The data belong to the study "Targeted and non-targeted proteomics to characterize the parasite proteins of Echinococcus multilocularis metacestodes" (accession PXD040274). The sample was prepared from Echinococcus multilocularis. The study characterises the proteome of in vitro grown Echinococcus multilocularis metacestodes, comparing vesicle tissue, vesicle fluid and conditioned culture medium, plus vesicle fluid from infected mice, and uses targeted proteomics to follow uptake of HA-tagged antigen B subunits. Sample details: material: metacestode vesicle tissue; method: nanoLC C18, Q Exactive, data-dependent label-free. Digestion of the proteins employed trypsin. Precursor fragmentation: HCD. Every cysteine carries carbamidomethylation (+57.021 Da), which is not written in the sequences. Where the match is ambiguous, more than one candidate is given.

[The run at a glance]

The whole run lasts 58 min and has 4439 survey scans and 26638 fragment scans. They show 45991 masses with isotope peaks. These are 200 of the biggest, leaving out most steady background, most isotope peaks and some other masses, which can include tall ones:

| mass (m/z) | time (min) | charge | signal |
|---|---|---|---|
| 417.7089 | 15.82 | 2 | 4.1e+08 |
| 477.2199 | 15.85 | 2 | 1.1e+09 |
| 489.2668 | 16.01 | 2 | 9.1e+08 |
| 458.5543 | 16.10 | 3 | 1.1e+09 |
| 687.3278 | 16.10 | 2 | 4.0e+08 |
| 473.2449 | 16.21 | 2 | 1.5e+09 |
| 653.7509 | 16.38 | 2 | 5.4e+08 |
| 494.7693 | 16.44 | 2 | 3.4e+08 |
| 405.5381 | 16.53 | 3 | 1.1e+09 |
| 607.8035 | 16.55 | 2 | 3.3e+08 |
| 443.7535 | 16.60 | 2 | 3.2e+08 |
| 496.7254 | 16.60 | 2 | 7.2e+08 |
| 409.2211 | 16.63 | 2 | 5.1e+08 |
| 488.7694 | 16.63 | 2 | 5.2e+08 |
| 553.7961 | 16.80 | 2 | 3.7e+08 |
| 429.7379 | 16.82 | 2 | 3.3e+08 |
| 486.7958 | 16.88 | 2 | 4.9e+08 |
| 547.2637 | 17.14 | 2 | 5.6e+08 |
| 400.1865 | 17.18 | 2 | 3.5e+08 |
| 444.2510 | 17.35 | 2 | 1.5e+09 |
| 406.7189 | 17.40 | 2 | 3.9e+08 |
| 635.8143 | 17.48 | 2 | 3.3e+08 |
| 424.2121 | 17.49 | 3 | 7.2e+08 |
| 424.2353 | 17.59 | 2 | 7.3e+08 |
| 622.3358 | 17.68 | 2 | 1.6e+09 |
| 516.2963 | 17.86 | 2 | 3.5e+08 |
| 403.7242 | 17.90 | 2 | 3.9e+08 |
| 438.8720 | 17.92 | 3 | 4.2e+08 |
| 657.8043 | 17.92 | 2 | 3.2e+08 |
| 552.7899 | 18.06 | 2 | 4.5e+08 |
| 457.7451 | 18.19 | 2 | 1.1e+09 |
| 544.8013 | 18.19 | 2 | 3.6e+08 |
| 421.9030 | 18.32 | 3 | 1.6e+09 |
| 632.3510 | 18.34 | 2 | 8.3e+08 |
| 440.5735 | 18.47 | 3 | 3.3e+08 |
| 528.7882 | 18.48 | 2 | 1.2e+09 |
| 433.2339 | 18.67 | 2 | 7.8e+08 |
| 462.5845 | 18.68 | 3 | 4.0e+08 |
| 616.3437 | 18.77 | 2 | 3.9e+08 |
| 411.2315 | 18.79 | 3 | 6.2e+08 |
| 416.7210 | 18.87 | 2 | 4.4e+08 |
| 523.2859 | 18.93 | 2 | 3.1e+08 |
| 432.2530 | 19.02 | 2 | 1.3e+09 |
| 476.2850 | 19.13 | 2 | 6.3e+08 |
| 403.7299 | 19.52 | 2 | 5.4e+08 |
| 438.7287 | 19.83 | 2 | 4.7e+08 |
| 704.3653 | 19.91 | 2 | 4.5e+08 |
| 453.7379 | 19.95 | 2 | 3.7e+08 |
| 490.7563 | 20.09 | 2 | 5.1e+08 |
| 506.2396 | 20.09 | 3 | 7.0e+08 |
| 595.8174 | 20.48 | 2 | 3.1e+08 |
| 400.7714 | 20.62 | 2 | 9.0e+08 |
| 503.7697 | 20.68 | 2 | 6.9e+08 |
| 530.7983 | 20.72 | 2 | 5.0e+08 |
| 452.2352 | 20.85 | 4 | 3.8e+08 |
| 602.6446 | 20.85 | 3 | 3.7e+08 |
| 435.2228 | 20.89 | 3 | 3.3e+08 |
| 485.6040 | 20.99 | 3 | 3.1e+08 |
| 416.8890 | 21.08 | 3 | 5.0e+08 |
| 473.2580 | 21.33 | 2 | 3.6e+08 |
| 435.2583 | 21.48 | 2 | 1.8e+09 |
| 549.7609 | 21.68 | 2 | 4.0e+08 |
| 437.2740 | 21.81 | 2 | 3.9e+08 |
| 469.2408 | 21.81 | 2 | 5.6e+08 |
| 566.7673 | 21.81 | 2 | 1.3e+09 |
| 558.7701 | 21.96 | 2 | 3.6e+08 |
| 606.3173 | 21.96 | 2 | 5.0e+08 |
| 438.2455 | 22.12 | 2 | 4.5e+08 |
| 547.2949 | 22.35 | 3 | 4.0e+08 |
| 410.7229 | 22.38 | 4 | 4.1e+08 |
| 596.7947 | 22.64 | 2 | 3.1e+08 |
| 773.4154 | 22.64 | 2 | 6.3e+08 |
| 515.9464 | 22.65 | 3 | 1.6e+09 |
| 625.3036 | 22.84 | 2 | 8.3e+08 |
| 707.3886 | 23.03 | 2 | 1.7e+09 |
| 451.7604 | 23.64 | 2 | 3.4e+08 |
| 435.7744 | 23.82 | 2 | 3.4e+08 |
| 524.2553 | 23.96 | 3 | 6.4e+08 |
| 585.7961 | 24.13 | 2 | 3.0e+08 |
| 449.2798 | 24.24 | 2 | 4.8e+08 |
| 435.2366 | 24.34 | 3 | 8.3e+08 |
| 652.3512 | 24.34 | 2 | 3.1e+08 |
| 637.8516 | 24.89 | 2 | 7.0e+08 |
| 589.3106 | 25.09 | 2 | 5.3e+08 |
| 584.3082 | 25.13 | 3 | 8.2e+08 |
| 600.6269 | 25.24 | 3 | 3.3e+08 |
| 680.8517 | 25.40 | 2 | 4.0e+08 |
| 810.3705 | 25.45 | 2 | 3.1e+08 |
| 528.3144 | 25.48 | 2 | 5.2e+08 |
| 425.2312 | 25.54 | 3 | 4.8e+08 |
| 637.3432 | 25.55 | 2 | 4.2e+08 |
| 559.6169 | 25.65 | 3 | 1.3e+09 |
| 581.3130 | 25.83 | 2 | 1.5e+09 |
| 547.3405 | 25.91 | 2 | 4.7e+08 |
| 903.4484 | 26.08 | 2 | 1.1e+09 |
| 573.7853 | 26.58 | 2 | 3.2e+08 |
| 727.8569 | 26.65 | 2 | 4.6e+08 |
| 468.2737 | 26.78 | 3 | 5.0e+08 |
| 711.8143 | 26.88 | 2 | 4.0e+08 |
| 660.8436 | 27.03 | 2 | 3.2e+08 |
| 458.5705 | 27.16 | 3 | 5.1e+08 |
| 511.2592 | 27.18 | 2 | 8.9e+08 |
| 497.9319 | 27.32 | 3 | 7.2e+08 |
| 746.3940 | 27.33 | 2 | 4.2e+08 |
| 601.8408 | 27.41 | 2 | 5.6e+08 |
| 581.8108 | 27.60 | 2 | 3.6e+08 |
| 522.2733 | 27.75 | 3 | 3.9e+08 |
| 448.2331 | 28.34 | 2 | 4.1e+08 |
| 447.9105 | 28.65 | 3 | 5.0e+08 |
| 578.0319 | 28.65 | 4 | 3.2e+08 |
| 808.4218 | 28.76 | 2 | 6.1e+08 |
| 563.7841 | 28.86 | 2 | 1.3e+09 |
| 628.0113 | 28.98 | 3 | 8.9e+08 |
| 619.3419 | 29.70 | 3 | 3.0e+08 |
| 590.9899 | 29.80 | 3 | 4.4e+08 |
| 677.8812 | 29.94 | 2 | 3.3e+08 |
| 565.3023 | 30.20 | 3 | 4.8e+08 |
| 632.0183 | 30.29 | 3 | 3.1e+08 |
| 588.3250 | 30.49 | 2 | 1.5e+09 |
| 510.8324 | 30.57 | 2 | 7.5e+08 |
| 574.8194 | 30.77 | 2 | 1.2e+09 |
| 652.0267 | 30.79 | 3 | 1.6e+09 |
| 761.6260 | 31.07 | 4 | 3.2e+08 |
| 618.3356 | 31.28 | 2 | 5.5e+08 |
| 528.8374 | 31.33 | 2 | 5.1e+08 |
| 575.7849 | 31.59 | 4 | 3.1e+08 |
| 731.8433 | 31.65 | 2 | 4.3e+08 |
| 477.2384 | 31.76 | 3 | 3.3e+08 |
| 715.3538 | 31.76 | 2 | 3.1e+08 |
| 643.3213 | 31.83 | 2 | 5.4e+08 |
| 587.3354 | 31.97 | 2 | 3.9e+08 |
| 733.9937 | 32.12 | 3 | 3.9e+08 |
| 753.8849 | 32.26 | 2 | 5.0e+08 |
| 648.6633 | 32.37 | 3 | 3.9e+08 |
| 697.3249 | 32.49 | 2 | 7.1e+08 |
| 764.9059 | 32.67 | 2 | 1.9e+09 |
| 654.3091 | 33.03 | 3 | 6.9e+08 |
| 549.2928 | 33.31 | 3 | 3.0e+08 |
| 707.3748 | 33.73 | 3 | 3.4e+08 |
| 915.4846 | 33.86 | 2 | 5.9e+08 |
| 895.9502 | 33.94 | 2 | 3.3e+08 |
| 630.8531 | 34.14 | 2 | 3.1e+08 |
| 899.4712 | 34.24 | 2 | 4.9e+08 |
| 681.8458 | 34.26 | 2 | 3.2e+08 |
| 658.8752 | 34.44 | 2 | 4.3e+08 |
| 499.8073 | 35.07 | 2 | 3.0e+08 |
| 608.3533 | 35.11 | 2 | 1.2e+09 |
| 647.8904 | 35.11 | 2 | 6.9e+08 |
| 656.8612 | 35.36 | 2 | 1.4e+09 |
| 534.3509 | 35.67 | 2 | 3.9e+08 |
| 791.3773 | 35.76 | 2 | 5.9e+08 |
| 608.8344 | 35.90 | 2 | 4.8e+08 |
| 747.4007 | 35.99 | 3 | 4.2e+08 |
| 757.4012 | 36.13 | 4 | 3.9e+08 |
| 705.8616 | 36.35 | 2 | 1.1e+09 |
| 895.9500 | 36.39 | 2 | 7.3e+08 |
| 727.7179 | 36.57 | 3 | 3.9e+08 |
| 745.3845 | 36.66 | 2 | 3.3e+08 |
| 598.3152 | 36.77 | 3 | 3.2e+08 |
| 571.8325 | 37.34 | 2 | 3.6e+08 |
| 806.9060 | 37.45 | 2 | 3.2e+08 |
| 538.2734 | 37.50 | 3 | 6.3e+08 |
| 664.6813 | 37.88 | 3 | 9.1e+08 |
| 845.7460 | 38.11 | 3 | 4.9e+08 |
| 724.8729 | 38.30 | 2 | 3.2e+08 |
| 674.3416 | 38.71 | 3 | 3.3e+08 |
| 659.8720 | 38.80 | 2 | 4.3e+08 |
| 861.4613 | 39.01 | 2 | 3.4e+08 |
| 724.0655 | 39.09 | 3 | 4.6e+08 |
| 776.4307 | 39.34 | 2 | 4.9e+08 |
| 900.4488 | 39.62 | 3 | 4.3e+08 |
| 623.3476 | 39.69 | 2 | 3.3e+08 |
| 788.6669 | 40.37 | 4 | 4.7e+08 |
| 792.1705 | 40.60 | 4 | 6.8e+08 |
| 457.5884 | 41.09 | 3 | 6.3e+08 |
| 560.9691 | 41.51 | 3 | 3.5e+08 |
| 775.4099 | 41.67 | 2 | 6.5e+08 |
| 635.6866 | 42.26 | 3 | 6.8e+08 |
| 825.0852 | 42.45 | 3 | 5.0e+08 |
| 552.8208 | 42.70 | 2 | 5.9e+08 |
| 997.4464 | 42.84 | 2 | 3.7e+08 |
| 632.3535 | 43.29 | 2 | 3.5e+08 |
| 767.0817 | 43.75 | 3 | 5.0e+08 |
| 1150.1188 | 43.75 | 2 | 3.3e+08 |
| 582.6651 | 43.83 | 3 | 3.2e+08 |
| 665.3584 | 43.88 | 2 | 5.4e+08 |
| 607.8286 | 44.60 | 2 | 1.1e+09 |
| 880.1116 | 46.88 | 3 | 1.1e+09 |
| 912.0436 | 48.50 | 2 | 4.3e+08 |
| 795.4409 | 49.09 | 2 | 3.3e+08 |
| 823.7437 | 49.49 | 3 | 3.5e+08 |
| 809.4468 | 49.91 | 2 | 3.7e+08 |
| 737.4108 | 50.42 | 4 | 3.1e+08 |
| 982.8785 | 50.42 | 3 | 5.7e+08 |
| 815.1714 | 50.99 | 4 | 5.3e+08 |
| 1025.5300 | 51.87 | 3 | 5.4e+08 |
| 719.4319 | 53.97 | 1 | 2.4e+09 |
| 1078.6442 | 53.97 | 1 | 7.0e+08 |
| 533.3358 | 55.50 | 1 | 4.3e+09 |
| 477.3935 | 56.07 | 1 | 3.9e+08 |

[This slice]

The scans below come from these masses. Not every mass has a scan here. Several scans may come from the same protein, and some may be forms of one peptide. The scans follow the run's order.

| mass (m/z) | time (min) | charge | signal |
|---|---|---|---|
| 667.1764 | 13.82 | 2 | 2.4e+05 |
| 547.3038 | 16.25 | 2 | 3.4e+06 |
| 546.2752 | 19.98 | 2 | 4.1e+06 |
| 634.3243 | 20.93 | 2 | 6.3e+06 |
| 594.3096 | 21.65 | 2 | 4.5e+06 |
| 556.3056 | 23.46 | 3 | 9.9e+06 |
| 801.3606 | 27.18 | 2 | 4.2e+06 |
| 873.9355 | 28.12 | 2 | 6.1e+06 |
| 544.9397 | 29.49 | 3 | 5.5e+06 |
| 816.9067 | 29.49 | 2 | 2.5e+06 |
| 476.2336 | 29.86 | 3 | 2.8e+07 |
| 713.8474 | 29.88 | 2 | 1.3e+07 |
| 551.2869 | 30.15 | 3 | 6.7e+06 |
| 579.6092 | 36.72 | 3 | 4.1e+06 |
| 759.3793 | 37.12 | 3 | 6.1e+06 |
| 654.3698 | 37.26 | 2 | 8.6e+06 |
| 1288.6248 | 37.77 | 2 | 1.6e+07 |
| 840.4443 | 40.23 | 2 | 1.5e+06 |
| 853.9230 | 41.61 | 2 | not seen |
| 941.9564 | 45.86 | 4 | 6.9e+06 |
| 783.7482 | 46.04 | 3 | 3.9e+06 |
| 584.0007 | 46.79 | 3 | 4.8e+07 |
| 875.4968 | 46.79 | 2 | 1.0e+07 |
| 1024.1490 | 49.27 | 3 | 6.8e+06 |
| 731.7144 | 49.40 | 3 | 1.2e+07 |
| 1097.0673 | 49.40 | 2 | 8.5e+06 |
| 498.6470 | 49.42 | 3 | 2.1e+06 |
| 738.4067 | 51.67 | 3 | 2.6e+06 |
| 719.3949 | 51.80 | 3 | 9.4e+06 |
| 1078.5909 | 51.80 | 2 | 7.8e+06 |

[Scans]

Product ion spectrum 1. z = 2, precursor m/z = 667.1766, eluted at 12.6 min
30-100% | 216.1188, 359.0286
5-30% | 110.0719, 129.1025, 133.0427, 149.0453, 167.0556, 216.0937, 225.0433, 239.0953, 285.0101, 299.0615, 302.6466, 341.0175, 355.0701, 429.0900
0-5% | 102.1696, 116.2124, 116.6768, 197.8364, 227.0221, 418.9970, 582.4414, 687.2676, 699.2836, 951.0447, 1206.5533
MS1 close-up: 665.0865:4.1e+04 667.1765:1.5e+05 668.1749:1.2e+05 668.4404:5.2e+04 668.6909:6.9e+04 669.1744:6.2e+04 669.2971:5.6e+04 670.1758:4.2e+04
Peak identities: none
Ranked matches: unidentified

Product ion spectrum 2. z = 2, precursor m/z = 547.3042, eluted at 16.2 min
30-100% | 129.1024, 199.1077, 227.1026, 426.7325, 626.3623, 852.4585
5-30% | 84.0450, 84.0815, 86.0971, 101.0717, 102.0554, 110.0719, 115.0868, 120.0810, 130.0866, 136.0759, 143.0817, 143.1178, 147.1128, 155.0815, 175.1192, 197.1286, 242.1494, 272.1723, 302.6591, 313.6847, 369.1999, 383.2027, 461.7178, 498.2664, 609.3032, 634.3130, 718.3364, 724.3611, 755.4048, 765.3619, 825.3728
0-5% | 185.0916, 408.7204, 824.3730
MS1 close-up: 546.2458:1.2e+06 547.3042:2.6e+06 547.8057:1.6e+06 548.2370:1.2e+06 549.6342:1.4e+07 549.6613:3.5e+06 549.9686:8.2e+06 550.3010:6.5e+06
Peak identities:
- y1 +K, 147.1128
- y5, 626.3623
- y5++, 313.6847
- y6 +E, 755.4048
- y7 +P, 852.4585
- y7++, 426.7325
- b2 +AA, 143.0817
- b3 +V, 242.1494
- y1-H2O, 129.1024
- y1-NH3, 130.0866
- y6-H2O++, 369.1999
- a2, 115.0868
- int(VP), 197.1286
- int(PE-CO), 199.1077
- int(PE), 227.1026
- int(PER), 383.2027
- int(PEPER), 609.3032
- imm E-H2O, 84.0450
- imm K-NH3, 84.0815
- imm E, 102.0554
Ranked matches: {"AAVPEPERPK": "high"}
Protein: Estrogen regulated protein EP45 (serpin3Emu, A0A068YBJ6)

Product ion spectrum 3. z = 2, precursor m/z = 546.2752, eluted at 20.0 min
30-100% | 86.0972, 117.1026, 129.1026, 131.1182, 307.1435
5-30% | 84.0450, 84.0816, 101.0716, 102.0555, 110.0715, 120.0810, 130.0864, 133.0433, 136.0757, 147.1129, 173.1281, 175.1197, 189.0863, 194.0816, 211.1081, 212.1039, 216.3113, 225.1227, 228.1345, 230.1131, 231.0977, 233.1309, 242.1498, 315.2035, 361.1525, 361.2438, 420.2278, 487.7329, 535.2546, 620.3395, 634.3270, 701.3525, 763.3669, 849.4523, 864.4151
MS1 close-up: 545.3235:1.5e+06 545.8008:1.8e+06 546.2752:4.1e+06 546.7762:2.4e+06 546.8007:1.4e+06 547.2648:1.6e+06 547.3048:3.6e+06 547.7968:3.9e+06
Peak identities:
- y1 +K, 147.1129
- y2 +C, 307.1435
- y3 +L, 420.2278
- y4 +D, 535.2546
- y5 +V, 634.3270
- y6 +E, 763.3669
- y7 +T, 864.4151
- b2 +VQ, 228.1345
- y1-H2O, 129.1026
- y1-NH3, 130.0864
- y8-H2O++, 487.7329
- b2-NH3, 211.1081
- int(QT-H2O), 212.1039
- int(QT), 230.1131
- int(TE), 231.0977
- imm E-H2O, 84.0450
- imm K-NH3, 84.0816
- imm L/I, 86.0972
- imm Q, 101.0716
- imm E, 102.0555
- imm C(cam), 133.0433
Ranked matches: {"VQTEVDLCK": "high"}
Protein: Estrogen regulated protein EP45 (serpin3Emu, A0A068YBJ6)

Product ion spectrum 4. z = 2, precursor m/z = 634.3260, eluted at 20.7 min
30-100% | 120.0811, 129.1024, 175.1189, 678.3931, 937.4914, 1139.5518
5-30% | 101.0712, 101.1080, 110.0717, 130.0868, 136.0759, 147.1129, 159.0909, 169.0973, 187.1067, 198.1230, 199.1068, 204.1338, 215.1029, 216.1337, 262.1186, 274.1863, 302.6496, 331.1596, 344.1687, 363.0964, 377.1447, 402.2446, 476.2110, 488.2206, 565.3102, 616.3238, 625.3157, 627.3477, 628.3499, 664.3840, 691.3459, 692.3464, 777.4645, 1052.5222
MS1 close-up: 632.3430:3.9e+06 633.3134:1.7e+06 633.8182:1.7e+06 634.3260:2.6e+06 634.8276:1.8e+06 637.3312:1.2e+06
Peak identities:
- y1 +R, 175.1189
- y2 +V, 274.1863
- y3 +Q, 402.2446
- y4 +Y, 565.3102
- y5 +L, 678.3931
- y6 +V, 777.4645
- y7 +C, 937.4914
- y8 +D, 1052.5222
- y9 +S, 1139.5518
- b2 +KS, 216.1337
- b3 +D, 331.1596
- b2-H2O, 198.1230
- b2-NH3, 199.1068
- a1, 101.1080
- precursor-H2O++, 625.3157
- int(SDC), 363.0964
- int(DCVL), 488.2206
- imm Q, 101.0712
- imm Y, 136.0759
Ranked matches: {"KSDCVLYQVR": "high"}
Protein: Estrogen regulated protein EP45 (serpin3Emu, A0A068YBJ6)

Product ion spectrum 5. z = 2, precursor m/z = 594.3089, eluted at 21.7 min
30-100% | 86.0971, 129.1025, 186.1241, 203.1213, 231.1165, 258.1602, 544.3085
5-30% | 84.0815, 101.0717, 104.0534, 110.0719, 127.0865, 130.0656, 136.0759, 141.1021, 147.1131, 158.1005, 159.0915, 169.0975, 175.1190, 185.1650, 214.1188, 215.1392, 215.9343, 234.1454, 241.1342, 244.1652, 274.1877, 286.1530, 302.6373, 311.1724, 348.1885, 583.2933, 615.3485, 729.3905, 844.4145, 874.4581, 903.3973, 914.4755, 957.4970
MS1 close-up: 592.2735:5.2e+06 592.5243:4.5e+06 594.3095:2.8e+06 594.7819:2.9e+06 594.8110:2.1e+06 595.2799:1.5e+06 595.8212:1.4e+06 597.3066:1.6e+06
Peak identities:
- y1 +K, 147.1131
- y2 +S, 234.1454
- y3 +N, 348.1885
- y5 +PV, 544.3085
- y6 +A, 615.3485
- y7 +N, 729.3905
- y8 +D, 844.4145
- y9 +L, 957.4970
- b2 +MV, 231.1165
- y1-H2O, 129.1025
- a2, 203.1213
- int(AP-CO), 141.1021
- int(AP), 169.0975
- int(VN-CO), 186.1241
- int(VN), 214.1188
- int(PVN), 311.1724
- imm K-NH3, 84.0815
- imm L/I, 86.0971
- imm M, 104.0534
Ranked matches: {"MVLDNAPVNSK": "high"}
Protein: Actin-related protein 2/3 complex subunit 5 (EmuJ_000533700, A0A068Y6X1)

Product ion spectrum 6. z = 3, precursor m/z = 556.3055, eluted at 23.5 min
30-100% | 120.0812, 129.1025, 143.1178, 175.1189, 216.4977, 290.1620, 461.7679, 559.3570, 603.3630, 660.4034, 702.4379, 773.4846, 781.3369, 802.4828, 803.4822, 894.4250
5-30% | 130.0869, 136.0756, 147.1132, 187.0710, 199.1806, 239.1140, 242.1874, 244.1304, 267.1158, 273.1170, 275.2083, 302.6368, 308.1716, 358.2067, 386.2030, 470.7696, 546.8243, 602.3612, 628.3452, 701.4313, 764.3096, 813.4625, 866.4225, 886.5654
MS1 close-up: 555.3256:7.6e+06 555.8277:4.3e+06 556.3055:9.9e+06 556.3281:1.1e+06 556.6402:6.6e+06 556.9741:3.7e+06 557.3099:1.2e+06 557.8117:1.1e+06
Peak identities:
- y1 +K, 147.1132
- y2 +K, 275.2083
- y5 +GNL, 559.3570
- y6 +T, 660.4034
- y7 +L, 773.4846
- y8 +L, 886.5654
- b2 +KD, 244.1304
- b7, 781.3369
- b8 +L, 894.4250
- y1-H2O, 129.1025
- y1-NH3, 130.0869
- b7-NH3, 764.3096
- a8, 866.4225
- int(LTGN), 386.2030
- imm Y, 136.0756
Ranked matches: {"KDYTSGELLTGNLKK": "high"}
Protein: Tryptophan--tRNA ligase, cytoplasmic (EmuJ_000394100, A0A068XWZ2)
Likely co-fragmented peptide: GIHTVSILNR, 2+, precursor 555.33. Ions: y1 175.1189, b3 308.1716, y5 602.3612, y6 701.4313, y7 802.4828

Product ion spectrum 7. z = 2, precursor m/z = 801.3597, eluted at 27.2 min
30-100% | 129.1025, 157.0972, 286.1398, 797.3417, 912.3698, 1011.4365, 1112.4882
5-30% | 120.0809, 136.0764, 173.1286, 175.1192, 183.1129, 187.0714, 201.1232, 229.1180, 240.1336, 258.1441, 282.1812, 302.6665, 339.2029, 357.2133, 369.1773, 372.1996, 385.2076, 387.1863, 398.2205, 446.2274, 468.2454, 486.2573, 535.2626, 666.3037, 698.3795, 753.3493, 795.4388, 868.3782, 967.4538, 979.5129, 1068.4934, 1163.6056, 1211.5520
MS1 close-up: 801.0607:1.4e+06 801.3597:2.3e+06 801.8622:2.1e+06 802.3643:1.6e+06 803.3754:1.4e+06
Peak identities: none
Ranked matches: unassigned

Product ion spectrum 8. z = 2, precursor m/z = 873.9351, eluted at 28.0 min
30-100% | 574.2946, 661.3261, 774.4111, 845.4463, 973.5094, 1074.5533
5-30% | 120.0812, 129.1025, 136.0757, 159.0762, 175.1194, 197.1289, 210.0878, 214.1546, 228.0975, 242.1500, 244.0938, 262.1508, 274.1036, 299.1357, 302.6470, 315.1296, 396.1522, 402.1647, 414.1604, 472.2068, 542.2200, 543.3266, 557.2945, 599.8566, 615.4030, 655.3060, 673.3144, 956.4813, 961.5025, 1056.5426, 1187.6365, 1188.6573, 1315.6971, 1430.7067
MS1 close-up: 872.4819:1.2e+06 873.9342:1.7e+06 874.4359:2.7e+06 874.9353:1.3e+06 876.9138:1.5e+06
Peak identities:
- y1 +R, 175.1194
- y2 +S, 262.1508
- y5 +PTN, 574.2946
- y6 +S, 661.3261
- y7 +L, 774.4111
- y8 +A, 845.4463
- y9 +Q, 973.5094
- y10 +T, 1074.5533
- y11 +I, 1187.6365
- y12 +Q, 1315.6971
- b2 +GT, 159.0762
- b7, 673.3144
- y9-NH3, 956.4813
- y10-H2O, 1056.5426
- b3-H2O, 228.0975
- b4-H2O, 299.1357
- b5-H2O, 414.1604
- b6-H2O, 542.2200
- b7-H2O, 655.3060
- int(QI-CO), 214.1546
- int(QI), 242.1500
- int(DQ), 244.0938
- int(SAD), 274.1036
- int(ADQ), 315.1296
- int(SADQ), 402.1647
Ranked matches: {"GTSADQITQALSPTNSR": "high"}
Protein: Estrogen regulated protein EP45 (serpin3Emu, A0A068YBJ6)

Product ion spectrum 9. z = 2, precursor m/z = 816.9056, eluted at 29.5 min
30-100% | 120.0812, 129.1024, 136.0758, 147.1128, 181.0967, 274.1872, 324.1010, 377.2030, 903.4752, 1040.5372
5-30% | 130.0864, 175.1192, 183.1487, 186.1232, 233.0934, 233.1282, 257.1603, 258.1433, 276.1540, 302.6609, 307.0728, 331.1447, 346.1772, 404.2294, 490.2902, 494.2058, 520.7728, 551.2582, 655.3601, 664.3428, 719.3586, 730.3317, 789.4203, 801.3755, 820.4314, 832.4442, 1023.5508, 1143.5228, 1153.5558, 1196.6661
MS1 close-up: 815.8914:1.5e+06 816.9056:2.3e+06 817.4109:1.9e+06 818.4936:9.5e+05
Peak identities:
- y1 +K, 147.1128
- y2 +E, 276.1540
- y3 +T, 377.2030
- y4 +I, 490.2902
- y6 +ND, 719.3586
- y7 +I, 832.4442
- y8 +A, 903.4752
- y9 +H, 1040.5372
- y9++, 520.7728
- y12++ +LGV, 655.3601
- b2 +YC, 324.1010
- b4 +LG, 494.2058
- b6 +VH, 730.3317
- b7 +A, 801.3755
- b10 +IND, 1143.5228
- y1-H2O, 129.1024
- y1-NH3, 130.0864
- y2-H2O, 258.1433
- int(CLG), 331.1447
- imm Y, 136.0758
Ranked matches: {"YCLGVHAINDITEK": "high"}
Protein: Estrogen regulated protein EP45 (serpin3Emu, A0A068YBJ6)

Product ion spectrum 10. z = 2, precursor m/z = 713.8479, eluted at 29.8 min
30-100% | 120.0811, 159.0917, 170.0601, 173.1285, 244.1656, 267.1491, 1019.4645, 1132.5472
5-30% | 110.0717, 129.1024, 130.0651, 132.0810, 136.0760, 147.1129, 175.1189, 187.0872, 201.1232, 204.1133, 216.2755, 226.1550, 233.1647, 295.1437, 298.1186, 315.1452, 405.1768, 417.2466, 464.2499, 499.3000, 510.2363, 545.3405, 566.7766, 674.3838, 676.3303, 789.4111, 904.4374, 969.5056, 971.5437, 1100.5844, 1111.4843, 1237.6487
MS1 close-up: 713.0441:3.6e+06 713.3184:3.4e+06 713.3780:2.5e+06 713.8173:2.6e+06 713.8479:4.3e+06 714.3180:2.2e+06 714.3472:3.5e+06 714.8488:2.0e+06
Peak identities:
- y1 +R, 175.1189
- y3 +LE, 417.2466
- y4 +K, 545.3405
- y5 +E, 674.3838
- y6 +D, 789.4111
- y7 +D, 904.4374
- y8 +D, 1019.4645
- y8++, 510.2363
- y9 +L, 1132.5472
- y9++, 566.7766
- b2 +FF, 295.1437
- a2, 267.1491
- imm F, 120.0811
Ranked matches: {"FFLDDDEKLER": "high"}
Protein: Tryptophan--tRNA ligase, cytoplasmic (EmuJ_000394100, A0A068XWZ2)

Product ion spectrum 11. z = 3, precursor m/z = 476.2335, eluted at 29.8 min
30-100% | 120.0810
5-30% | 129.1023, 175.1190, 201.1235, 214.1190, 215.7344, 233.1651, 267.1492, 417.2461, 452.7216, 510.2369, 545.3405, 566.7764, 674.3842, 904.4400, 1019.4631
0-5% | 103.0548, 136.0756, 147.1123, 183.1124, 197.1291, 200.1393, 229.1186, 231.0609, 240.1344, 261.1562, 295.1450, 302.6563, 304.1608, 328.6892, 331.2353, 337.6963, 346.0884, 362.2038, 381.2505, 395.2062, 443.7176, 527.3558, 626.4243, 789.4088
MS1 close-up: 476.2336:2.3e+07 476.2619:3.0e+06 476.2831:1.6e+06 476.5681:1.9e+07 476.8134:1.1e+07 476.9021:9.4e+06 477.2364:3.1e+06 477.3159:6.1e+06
Same neutral mass as scan 10, in a different charge state and at about the same time. The peaks in common include scan 10's y3, y4, y5, y6, y7, y8, y8++ and y9++.
Peak identities:
- y1 +R, 175.1190
- y2 +E, 304.1608
- y3 +L, 417.2461
- y4 +K, 545.3405
- y5 +E, 674.3842
- y5++, 337.6963
- y6 +D, 789.4088
- y6++, 395.2062
- y7 +D, 904.4400
- y7++, 452.7216
- y8 +D, 1019.4631
- y8++, 510.2369
- y9++ +L, 566.7764
- b2 +FF, 295.1450
- y5-H2O++, 328.6892
- y7-H2O++, 443.7176
- a2, 267.1492
- int(LD-CO), 201.1235
- int(LD), 229.1186
- int(DD), 231.0609
- int(DDD), 346.0884
- imm F, 120.0810
Ranked matches: {"FFLDDDEKLER": "high"}
Protein: Tryptophan--tRNA ligase, cytoplasmic (EmuJ_000394100, A0A068XWZ2)

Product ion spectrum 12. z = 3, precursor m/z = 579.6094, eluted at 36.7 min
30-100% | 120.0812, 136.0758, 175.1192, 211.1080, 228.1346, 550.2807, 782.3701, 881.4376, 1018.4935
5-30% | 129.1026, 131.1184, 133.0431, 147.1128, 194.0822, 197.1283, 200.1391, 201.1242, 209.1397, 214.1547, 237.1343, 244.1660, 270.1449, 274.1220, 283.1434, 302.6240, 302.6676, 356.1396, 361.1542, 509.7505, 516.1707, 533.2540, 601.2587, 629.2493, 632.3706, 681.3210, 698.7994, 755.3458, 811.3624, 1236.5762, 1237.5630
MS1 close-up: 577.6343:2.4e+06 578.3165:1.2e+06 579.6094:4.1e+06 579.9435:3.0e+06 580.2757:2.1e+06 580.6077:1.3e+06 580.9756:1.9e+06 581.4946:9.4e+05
Peak identities:
- y1 +R, 175.1192
- y4 +PMF, 550.2807
- y5 +M, 681.3210
- y6 +T, 782.3701
- y7 +V, 881.4376
- y8 +H, 1018.4935
- y8++, 509.7505
- y10 +SM, 1236.5762
- y11++ +C, 698.7994
- y12++ +L, 755.3458
- b2 +VQ, 228.1346
- y4-NH3, 533.2540
- b2-NH3, 211.1080
- a2, 200.1391
- int(VT), 201.1242
- int(HV-CO), 209.1397
- int(HV), 237.1343
- int(LC), 274.1220
- int(SMH), 356.1396
- int(LCS), 361.1542
- int(CSMH), 516.1707
- imm F, 120.0812
- imm C(cam), 133.0431
Ranked matches: {"VQLCSMHVTMPMFR": "high"}
Protein: Estrogen regulated protein EP45 (serpin3Emu, A0A068YBJ6)

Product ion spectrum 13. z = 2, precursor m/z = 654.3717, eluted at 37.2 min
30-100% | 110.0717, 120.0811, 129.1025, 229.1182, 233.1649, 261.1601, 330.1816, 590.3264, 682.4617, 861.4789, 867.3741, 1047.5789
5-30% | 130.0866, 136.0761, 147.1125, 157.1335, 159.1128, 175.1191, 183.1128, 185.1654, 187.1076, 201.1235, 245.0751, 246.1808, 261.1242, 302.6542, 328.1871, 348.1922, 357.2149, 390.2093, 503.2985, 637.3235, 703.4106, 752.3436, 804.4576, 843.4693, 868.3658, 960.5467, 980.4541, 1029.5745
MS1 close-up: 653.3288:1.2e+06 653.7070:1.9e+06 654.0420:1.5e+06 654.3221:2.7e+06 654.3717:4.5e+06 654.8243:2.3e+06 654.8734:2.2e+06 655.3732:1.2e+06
Peak identities:
- y1 +R, 175.1191
- y4 +GTG, 390.2093
- y5 +L, 503.2985
- y6 +S, 590.3264
- y7 +L, 703.4106
- y8 +T, 804.4576
- y9 +G, 861.4789
- y10 +V, 960.5467
- y11 +S, 1047.5789
- b2 +LF, 261.1601
- b3 +S, 348.1922
- y9-H2O, 843.4693
- y11-H2O, 1029.5745
- b3-H2O, 330.1816
- a2, 233.1649
- int(SV-CO), 159.1128
- int(LS-H2O), 183.1128
- int(SV), 187.1076
- int(LS), 201.1235
- imm F, 120.0811
Ranked matches: {"LFSVGTLSLGTGR": "high"}
Protein: Estrogen regulated protein EP45 (serpin3Emu, A0A068YBJ6)
Likely co-fragmented peptide: LDVLDDFDEVK, 2+, precursor 654.32. Ions: y1 147.1125, b2 229.1182, y2 246.1808, b3 328.1871, y5 637.3235, y6 752.3436, y7 867.3741, y8 980.4541

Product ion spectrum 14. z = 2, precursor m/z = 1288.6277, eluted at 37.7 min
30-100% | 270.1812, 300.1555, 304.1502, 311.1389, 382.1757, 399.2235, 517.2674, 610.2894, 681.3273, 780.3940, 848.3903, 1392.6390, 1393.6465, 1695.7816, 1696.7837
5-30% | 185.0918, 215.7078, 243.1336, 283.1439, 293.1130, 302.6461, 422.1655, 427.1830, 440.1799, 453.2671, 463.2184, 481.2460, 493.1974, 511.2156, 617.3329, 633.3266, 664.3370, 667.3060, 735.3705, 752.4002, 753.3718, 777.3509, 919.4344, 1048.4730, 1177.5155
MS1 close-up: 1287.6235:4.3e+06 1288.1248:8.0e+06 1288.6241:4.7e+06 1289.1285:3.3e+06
Peak identities: none
Ranked matches: unassigned

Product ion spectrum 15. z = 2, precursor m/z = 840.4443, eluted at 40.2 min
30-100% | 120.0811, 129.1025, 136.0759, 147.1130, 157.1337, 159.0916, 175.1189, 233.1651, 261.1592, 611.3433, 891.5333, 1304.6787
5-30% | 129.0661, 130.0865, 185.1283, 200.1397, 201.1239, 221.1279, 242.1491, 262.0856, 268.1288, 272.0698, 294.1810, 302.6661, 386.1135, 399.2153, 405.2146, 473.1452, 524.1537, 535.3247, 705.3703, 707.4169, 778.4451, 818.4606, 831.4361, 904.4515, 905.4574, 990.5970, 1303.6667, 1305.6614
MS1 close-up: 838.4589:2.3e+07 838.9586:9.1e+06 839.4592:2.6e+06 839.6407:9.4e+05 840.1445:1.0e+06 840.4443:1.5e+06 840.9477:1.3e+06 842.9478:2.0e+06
Peak identities:
- y1 +K, 147.1130
- y2 +F, 294.1810
- y4 +LQ, 535.3247
- y6 +TA, 707.4169
- y7 +A, 778.4451
- y8 +L, 891.5333
- y9 +V, 990.5970
- y1-H2O, 129.1025
- y1-NH3, 130.0865
- y3-NH3, 405.2146
- b2-NH3, 272.0698
- b3-NH3, 386.1135
- b4-NH3, 473.1452
- precursor-H2O++, 831.4361
- imm F, 120.0811
Ranked matches: {"QCNSSLVLATALQFK": "high"}
Protein: Estrogen regulated protein EP45 (serpin3Emu, A0A068YBJ6)

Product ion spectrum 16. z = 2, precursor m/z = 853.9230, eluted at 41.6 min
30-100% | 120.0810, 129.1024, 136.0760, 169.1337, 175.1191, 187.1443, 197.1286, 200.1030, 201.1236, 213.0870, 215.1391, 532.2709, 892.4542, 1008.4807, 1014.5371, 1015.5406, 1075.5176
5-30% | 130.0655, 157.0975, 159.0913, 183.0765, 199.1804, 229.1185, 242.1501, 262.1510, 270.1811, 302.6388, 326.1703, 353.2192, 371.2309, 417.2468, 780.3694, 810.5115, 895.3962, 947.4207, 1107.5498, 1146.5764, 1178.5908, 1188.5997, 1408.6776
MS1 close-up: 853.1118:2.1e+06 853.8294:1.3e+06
Peak identities:
- y1 +R, 175.1191
- y6, 780.3694
- y7 +D, 895.3962
- y8 +L, 1008.4807
- y9 +V, 1107.5498
- y10 +A, 1178.5908
- y12 +TE, 1408.6776
- b2 +AQ, 200.1030
- b2-NH3, 183.0765
- imm F, 120.0810
Ranked matches: {"AQVTEAVLDEFMTPR": "high"}
Protein: Tryptophan--tRNA ligase, cytoplasmic (EmuJ_000394100, A0A068XWZ2)

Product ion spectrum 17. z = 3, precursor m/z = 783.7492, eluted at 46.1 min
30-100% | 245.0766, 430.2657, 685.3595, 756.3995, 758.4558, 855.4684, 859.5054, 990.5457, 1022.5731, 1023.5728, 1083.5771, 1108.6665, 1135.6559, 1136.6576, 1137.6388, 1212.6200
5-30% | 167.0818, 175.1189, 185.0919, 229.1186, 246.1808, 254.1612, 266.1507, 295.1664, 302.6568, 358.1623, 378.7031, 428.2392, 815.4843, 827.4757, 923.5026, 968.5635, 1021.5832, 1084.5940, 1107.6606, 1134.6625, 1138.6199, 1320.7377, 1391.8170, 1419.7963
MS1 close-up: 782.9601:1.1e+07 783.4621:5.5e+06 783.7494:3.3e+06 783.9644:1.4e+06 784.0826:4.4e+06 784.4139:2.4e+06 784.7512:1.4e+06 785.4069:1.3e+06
Peak identities:
- y2 +YL, 295.1664
- y6, 758.4558
- y7 +T, 859.5054
- y8 +M, 990.5457
- b6, 685.3595
- b7 +A, 756.3995
- b7++, 378.7031
- b8 +V, 855.4684
- b8++, 428.2392
- b9 +L, 968.5635
- b10 +D, 1083.5771
- b11 +E, 1212.6200
- a8, 827.4757
- int(LD), 229.1186
- int(DE), 245.0766
- int(PR), 254.1612
- int(LDE), 358.1623
Ranked matches: {"RAQVTEAVLDEFMTPRPLYL": "high"}
Protein: Tryptophan--tRNA ligase, cytoplasmic (EmuJ_000394100, A0A068XWZ2)

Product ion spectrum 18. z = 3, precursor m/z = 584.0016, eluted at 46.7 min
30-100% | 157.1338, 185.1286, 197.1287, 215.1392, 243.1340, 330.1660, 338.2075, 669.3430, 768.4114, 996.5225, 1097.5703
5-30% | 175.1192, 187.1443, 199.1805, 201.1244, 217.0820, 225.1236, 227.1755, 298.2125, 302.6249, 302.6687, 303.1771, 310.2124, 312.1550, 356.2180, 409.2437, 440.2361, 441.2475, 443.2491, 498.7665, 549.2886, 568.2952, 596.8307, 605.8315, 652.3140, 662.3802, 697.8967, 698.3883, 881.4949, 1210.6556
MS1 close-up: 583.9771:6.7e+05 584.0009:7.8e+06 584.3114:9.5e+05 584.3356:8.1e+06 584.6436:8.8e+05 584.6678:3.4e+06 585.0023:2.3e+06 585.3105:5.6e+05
Peak identities:
- y1 +R, 175.1192
- y2 +Q, 303.1771
- y3 +H, 440.2361
- y4 +Q, 568.2952
- y5 +T, 669.3430
- y6 +V, 768.4114
- y7 +L, 881.4949
- y7++, 441.2475
- y8 +D, 996.5225
- y8++, 498.7665
- y9 +T, 1097.5703
- y9++, 549.2886
- y10 +L, 1210.6556
- y10++, 605.8315
- y12++ +AI, 697.8967
- b2 +EL, 243.1340
- b3 +I, 356.2180
- y5-NH3, 652.3140
- y10-H2O++, 596.8307
- b2-H2O, 225.1236
- b3-H2O, 338.2075
- b4-H2O, 409.2437
- a2, 215.1392
- int(IA-CO), 157.1338
- int(IA), 185.1286
- int(LI-CO), 199.1805
- int(VT), 201.1244
- int(TD), 217.0820
- int(LI), 227.1755
- int(LIA), 298.2125
- int(LTD-H2O), 312.1550
- int(LTD), 330.1660
- int(ILTD), 443.2491
Ranked matches: {"ELIAILTDLVTQHQR": "high"}
Protein: Tryptophan--tRNA ligase, cytoplasmic (EmuJ_000394100, A0A068XWZ2)

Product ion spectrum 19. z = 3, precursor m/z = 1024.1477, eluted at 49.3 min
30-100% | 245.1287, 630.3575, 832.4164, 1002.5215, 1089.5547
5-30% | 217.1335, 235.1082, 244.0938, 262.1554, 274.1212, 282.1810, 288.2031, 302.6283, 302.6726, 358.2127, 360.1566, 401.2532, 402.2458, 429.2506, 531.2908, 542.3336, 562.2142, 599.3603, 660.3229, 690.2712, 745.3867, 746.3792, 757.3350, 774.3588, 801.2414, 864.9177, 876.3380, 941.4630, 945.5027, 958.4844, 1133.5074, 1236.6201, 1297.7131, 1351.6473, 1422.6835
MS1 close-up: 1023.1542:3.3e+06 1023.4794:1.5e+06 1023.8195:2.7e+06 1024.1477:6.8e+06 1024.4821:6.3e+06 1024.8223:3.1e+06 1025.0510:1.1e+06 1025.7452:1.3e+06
Peak identities:
- y2 +LR, 288.2031
- y3 +N, 402.2458
- y4 +E, 531.2908
- y5 +V, 630.3575
- y6 +D, 745.3867
- y7 +S, 832.4164
- y8 +I, 945.5027
- y9 +G, 1002.5215
- y10 +S, 1089.5547
- y11 +F, 1236.6201
- y12 +D, 1351.6473
- y13 +A, 1422.6835
- b3 +ALP, 282.1810
- b4 +F, 429.2506
- b5 +L, 542.3336
- b6 +G, 599.3603
- b9 +MNN, 958.4844
- b9-NH3, 941.4630
- a4, 401.2532
- int(PF-CO), 217.1335
- int(FS), 235.1082
- int(DQ), 244.0938
- int(PF), 245.1287
- int(LPF), 358.2127
- int(PFD), 360.1566
- int(PFDSD), 562.2142
- int(PFDSDQ), 690.2712
Ranked matches: {"ALPFLGMNNPFDSDQADFSGISDVENLR with an M+1 precursor": "high"}
Protein: Estrogen regulated protein EP45 (serpin3Emu, A0A068YBJ6)

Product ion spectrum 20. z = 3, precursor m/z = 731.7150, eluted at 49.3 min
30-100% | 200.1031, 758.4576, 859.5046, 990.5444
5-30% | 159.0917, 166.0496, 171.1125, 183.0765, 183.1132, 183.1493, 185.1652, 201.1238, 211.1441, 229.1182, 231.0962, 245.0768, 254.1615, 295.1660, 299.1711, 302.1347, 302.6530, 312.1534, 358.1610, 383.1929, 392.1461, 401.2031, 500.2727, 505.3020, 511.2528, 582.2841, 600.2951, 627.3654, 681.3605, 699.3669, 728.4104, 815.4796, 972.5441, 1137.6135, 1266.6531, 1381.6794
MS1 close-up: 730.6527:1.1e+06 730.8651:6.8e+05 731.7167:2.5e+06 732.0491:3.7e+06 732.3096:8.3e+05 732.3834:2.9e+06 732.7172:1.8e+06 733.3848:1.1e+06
Relative to scan 17, this peptide measures about 156.10 Da lighter. Shared peaks include scan 17's y2, y6, y7 and y8. Shifted by that mass: that scan's b7 to 600.2951 (b6 here), b8 to 699.3669 (b7 here).
Peak identities:
- y2 +YL, 295.1660
- y4 +PL, 505.3020
- y6 +PR, 758.4576
- y7 +T, 859.5046
- y8 +M, 990.5444
- y9 +F, 1137.6135
- y10 +E, 1266.6531
- y11 +D, 1381.6794
- b2 +AQ, 200.1031
- b3 +V, 299.1711
- b6 +TEA, 600.2951
- b7 +V, 699.3669
- b2-NH3, 183.0765
- b4-NH3, 383.1929
- b5-H2O, 511.2528
- b6-H2O, 582.2841
- b7-H2O, 681.3605
- int(AV), 171.1125
- int(VT-H2O), 183.1132
- int(PL-CO), 183.1493
- int(VT), 201.1238
- int(PL), 211.1441
- int(LD), 229.1182
- int(TE), 231.0962
- int(DE), 245.0768
- int(PR), 254.1615
- int(TEA), 302.1347
- int(LDE), 358.1610
- int(DEF), 392.1461
- int(VTEA), 401.2031
- int(PRPLY), 627.3654
Ranked matches: {"AQVTEAVLDEFMTPRPLYL": "high"}
Protein: Tryptophan--tRNA ligase, cytoplasmic (EmuJ_000394100, A0A068XWZ2)

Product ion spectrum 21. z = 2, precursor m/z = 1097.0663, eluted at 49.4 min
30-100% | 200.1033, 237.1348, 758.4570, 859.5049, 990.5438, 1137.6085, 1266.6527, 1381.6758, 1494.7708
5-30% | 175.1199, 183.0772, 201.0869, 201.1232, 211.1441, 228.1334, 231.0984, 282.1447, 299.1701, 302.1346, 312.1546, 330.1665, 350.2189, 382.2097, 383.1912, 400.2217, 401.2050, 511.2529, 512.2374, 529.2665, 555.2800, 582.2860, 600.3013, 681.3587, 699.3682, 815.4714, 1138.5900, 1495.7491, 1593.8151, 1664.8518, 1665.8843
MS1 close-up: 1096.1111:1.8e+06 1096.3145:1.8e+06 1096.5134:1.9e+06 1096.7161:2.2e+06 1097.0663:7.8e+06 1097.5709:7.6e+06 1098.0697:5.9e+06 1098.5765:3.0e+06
The same neutral mass as scan 20, at another charge and at about the same time. The peaks in common include scan 20's b6, b7, y6, y7, y8, y9, y10 and y11.
Peak identities:
- y6, 758.4570
- y7 +T, 859.5049
- y8 +M, 990.5438
- y9 +F, 1137.6085
- y10 +E, 1266.6527
- y11 +D, 1381.6758
- y12 +L, 1494.7708
- y13 +V, 1593.8151
- y14 +A, 1664.8518
- b2 +AQ, 200.1033
- b3 +V, 299.1701
- b4 +T, 400.2217
- b5 +E, 529.2665
- b6 +A, 600.3013
- b7 +V, 699.3682
- b2-NH3, 183.0772
- b3-NH3, 282.1447
- b4-H2O, 382.2097
- b4-NH3, 383.1912
- b5-H2O, 511.2529
- b5-NH3, 512.2374
- b6-H2O, 582.2860
- b7-H2O, 681.3587
- int(EA), 201.0869
- int(VT), 201.1232
- int(PL), 211.1441
- int(QV), 228.1334
- int(TE), 231.0984
- int(TEA), 302.1346
- int(VTE-H2O), 312.1546
- int(VTE), 330.1665
- int(VTEA), 401.2050
Ranked matches: {"AQVTEAVLDEFMTPRPLYL": "high"}
Protein: Tryptophan--tRNA ligase, cytoplasmic (EmuJ_000394100, A0A068XWZ2)

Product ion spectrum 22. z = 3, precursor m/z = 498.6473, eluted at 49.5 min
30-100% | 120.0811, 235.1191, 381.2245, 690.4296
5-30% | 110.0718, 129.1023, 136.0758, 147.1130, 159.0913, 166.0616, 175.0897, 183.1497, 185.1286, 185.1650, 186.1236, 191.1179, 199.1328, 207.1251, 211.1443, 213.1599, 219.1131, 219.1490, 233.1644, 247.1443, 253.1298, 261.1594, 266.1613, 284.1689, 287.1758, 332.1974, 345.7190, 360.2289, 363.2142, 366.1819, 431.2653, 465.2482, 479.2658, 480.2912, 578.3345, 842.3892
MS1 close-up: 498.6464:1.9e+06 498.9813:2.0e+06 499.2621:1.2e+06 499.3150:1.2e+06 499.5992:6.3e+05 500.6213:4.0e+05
Peak identities:
- y1 +K, 147.1130
- y2 +H, 284.1689
- y3 +P, 381.2245
- y3++, 191.1179
- y4 +V, 480.2912
- y6 +PL, 690.4296
- y6++, 345.7190
- b2 +FA, 219.1131
- b3 +I, 332.1974
- b4 +V, 431.2653
- b5 +F, 578.3345
- y1-H2O, 129.1023
- y2-H2O, 266.1613
- y3-H2O, 363.2142
- int(LP-CO), 183.1497
- int(AI), 185.1286
- int(IV-CO), 185.1650
- int(PH-CO), 207.1251
- int(LP), 211.1443
- int(IV), 213.1599
- int(VF-CO), 219.1490
- int(FL-CO), 233.1644
- int(PH), 235.1191
- int(VF), 247.1443
- int(FL), 261.1594
- int(IVF), 360.2289
- imm H, 110.0718
- imm F, 120.0811
Ranked matches: {"FAIVFLLPLVPHK": "high"}
Protein: Estrogen regulated protein EP45 (serpin3Emu, A0A068YBJ6)

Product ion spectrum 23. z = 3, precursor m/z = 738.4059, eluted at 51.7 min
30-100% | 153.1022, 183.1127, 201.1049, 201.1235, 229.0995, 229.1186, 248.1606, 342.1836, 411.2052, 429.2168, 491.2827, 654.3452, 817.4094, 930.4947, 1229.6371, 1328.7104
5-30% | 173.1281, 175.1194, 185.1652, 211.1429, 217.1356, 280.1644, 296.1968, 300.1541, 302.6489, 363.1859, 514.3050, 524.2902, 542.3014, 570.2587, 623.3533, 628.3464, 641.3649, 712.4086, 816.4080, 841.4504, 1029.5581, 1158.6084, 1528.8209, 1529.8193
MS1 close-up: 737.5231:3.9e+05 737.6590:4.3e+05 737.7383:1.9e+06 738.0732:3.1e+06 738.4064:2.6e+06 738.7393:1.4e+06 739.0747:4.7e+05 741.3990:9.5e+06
Peak identities:
- y2 +TK, 248.1606
- y3 +D, 363.1859
- y4 +K, 491.2827
- y5 +Y, 654.3452
- y6 +Y, 817.4094
- y7 +I, 930.4947
- y8 +V, 1029.5581
- y9 +E, 1158.6084
- y10 +A, 1229.6371
- y11 +V, 1328.7104
- y13 +SI, 1528.8209
- b2 +ID, 229.1186
- a2, 201.1235
- int(PM-CO), 201.1049
- int(IP), 211.1429
- int(PM), 229.0995
- int(VAE), 300.1541
- int(IPM), 342.1836
- int(PMLS), 429.2168
- int(PMLSI), 542.3014
- int(YYKD), 570.2587
- int(PMLSIV), 641.3649
- y13 isotope, 1529.8193
Ranked matches: {"IDIPMLSIVAEVIYYKDTK with an M+2 precursor": "high"}
Protein: Estrogen regulated protein EP45 (serpin3Emu, A0A068YBJ6)

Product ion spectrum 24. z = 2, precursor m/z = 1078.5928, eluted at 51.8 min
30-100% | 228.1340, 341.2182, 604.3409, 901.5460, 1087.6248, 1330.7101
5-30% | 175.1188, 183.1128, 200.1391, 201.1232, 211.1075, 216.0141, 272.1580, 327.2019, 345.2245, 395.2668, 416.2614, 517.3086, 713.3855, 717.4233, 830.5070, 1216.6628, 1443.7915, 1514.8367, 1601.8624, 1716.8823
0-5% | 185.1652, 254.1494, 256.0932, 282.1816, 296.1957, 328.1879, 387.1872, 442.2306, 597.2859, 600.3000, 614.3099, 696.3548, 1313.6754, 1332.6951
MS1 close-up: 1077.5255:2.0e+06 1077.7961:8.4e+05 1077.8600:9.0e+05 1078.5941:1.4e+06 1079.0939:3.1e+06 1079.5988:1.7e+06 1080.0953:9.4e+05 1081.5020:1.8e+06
Peak identities:
- y1 +R, 175.1188
- y3 +GL, 345.2245
- y4 +A, 416.2614
- y5 +T, 517.3086
- y6 +S, 604.3409
- y7 +L, 717.4233
- y8 +L, 830.5070
- y9 +A, 901.5460
- y10 +W, 1087.6248
- y11 +E, 1216.6628
- y12 +N, 1330.7101
- y13 +L, 1443.7915
- y14 +A, 1514.8367
- y15 +S, 1601.8624
- y16 +D, 1716.8823
- b2 +IN, 228.1340
- b3 +L, 341.2182
- b7, 713.3855
- y12-NH3, 1313.6754
- b2-NH3, 211.1075
- b7-NH3, 696.3548
- a2, 200.1391
- int(LS-H2O), 183.1128
- int(LS), 201.1232
- int(SAL-H2O), 254.1494
- int(SAL), 272.1580
- int(NLV), 327.2019
- int(LVD), 328.1879
- int(DSAL), 387.1872
- int(NLVD), 442.2306
Ranked matches: {"INLVDSALNEWALLSTAGLR": "high"}
Protein: Estrogen regulated protein EP45 (serpin3Emu, A0A068YBJ6)

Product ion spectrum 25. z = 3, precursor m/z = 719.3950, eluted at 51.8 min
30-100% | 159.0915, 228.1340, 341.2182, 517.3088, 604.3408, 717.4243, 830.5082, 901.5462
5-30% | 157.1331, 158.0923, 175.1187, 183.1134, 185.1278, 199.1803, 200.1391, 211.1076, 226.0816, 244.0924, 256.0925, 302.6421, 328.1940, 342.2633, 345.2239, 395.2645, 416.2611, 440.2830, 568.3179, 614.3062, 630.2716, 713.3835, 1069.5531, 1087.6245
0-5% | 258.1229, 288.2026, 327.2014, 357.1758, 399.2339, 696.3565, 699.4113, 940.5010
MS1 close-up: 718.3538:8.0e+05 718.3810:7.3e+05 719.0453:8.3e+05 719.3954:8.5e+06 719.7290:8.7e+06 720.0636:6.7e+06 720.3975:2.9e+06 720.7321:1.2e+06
Same neutral mass as scan 24, in a different charge state and at about the same time. The peaks in common include that scan's y3, y4, y5, y6, y7, y8, y9 and y10.
Peak identities:
- y1 +R, 175.1187
- y2 +L, 288.2026
- y3 +G, 345.2239
- y4 +A, 416.2611
- y5 +T, 517.3088
- y6 +S, 604.3408
- y7 +L, 717.4243
- y8 +L, 830.5082
- y9 +A, 901.5462
- y10 +W, 1087.6245
- b2 +IN, 228.1340
- b3 +L, 341.2182
- b4 +V, 440.2830
- b7 +DSA, 713.3835
- b9 +LN, 940.5010
- b10 +E, 1069.5531
- y1-NH3, 158.0923
- y3-NH3, 328.1940
- y4-NH3, 399.2339
- y7-H2O, 699.4113
- b2-NH3, 211.1076
- b7-NH3, 696.3565
- a2, 200.1391
- int(AL-CO), 157.1331
- int(AL), 185.1278
- int(NE-H2O), 226.0816
- int(NE), 244.0924
- int(WA), 258.1229
- int(NLV), 327.2014
- int(LNE), 357.1758
- imm W, 159.0915
Ranked matches: {"INLVDSALNEWALLSTAGLR": "high"}
Protein: Estrogen regulated protein EP45 (serpin3Emu, A0A068YBJ6)

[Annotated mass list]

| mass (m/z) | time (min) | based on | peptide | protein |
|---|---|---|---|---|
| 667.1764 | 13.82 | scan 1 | unassigned | - |
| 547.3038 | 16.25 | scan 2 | AAVPEPERPK | serpin3Emu |
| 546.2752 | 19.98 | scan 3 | VQTEVDLCK | serpin3Emu |
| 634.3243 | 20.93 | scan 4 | KSDCVLYQVR | serpin3Emu |
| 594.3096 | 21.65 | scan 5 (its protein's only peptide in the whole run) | MVLDNAPVNSK | Actin-related protein 2/3 complex subunit 5 (A0A068Y6X1) (rests on one peptide) |
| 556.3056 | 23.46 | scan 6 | KDYTSGELLTGNLKK | Tryptophan--tRNA ligase, cytoplasmic (A0A068XWZ2) |
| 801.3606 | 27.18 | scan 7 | unassigned | - |
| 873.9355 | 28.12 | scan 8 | GTSADQITQALSPTNSR | serpin3Emu |
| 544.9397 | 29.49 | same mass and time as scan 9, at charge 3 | YCLGVHAINDITEK | serpin3Emu |
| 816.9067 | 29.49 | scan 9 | YCLGVHAINDITEK | serpin3Emu |
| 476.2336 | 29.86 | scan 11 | FFLDDDEKLER | Tryptophan--tRNA ligase, cytoplasmic (A0A068XWZ2) |
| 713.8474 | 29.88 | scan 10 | FFLDDDEKLER | Tryptophan--tRNA ligase, cytoplasmic (A0A068XWZ2) |
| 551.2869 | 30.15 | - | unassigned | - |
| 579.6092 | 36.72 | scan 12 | VQLCSMHVTMPMFR | serpin3Emu |
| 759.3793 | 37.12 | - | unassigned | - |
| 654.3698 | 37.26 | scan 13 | LFSVGTLSLGTGR | serpin3Emu |
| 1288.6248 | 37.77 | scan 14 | unassigned | - |
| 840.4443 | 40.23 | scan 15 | QCNSSLVLATALQFK | serpin3Emu |
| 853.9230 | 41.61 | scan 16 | AQVTEAVLDEFMTPR | Tryptophan--tRNA ligase, cytoplasmic (A0A068XWZ2) |
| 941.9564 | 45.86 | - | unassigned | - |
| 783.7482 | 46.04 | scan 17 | RAQVTEAVLDEFMTPRPLYL | Tryptophan--tRNA ligase, cytoplasmic (A0A068XWZ2) |
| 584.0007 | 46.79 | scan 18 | ELIAILTDLVTQHQR | Tryptophan--tRNA ligase, cytoplasmic (A0A068XWZ2) |
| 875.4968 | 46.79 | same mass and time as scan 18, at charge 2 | ELIAILTDLVTQHQR | Tryptophan--tRNA ligase, cytoplasmic (A0A068XWZ2) |
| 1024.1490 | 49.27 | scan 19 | ALPFLGMNNPFDSDQADFSGISDVENLR with an M+1 precursor | serpin3Emu |
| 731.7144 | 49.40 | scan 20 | AQVTEAVLDEFMTPRPLYL | Tryptophan--tRNA ligase, cytoplasmic (A0A068XWZ2) |
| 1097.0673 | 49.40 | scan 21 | AQVTEAVLDEFMTPRPLYL | Tryptophan--tRNA ligase, cytoplasmic (A0A068XWZ2) |
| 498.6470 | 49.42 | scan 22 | FAIVFLLPLVPHK | serpin3Emu |
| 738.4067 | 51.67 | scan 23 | IDIPMLSIVAEVIYYKDTK with an M+2 precursor | serpin3Emu |
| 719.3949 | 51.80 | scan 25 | INLVDSALNEWALLSTAGLR | serpin3Emu |
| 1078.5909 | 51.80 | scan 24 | INLVDSALNEWALLSTAGLR | serpin3Emu |

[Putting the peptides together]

- Scans 2, 3, 4, 8, 9, 12, 13, 15, 19, 22, 23, 24 and 25: 12 peptides of Estrogen regulated protein EP45 (serpin3Emu, A0A068YBJ6). These scans cover residues 12-21, 45-58, 81-97, 104-123, 197-211, 236-254, 269-281, 303-353, 372-384 and 426-435 of its 451 residues.
- Scans 6, 10, 11, 16, 17, 18, 20 and 21: 6 peptides of Tryptophan--tRNA ligase, cytoplasmic (EmuJ_000394100, A0A068XWZ2). These scans cover residues 349-359, 362-391 and 393-412 of its 412 residues.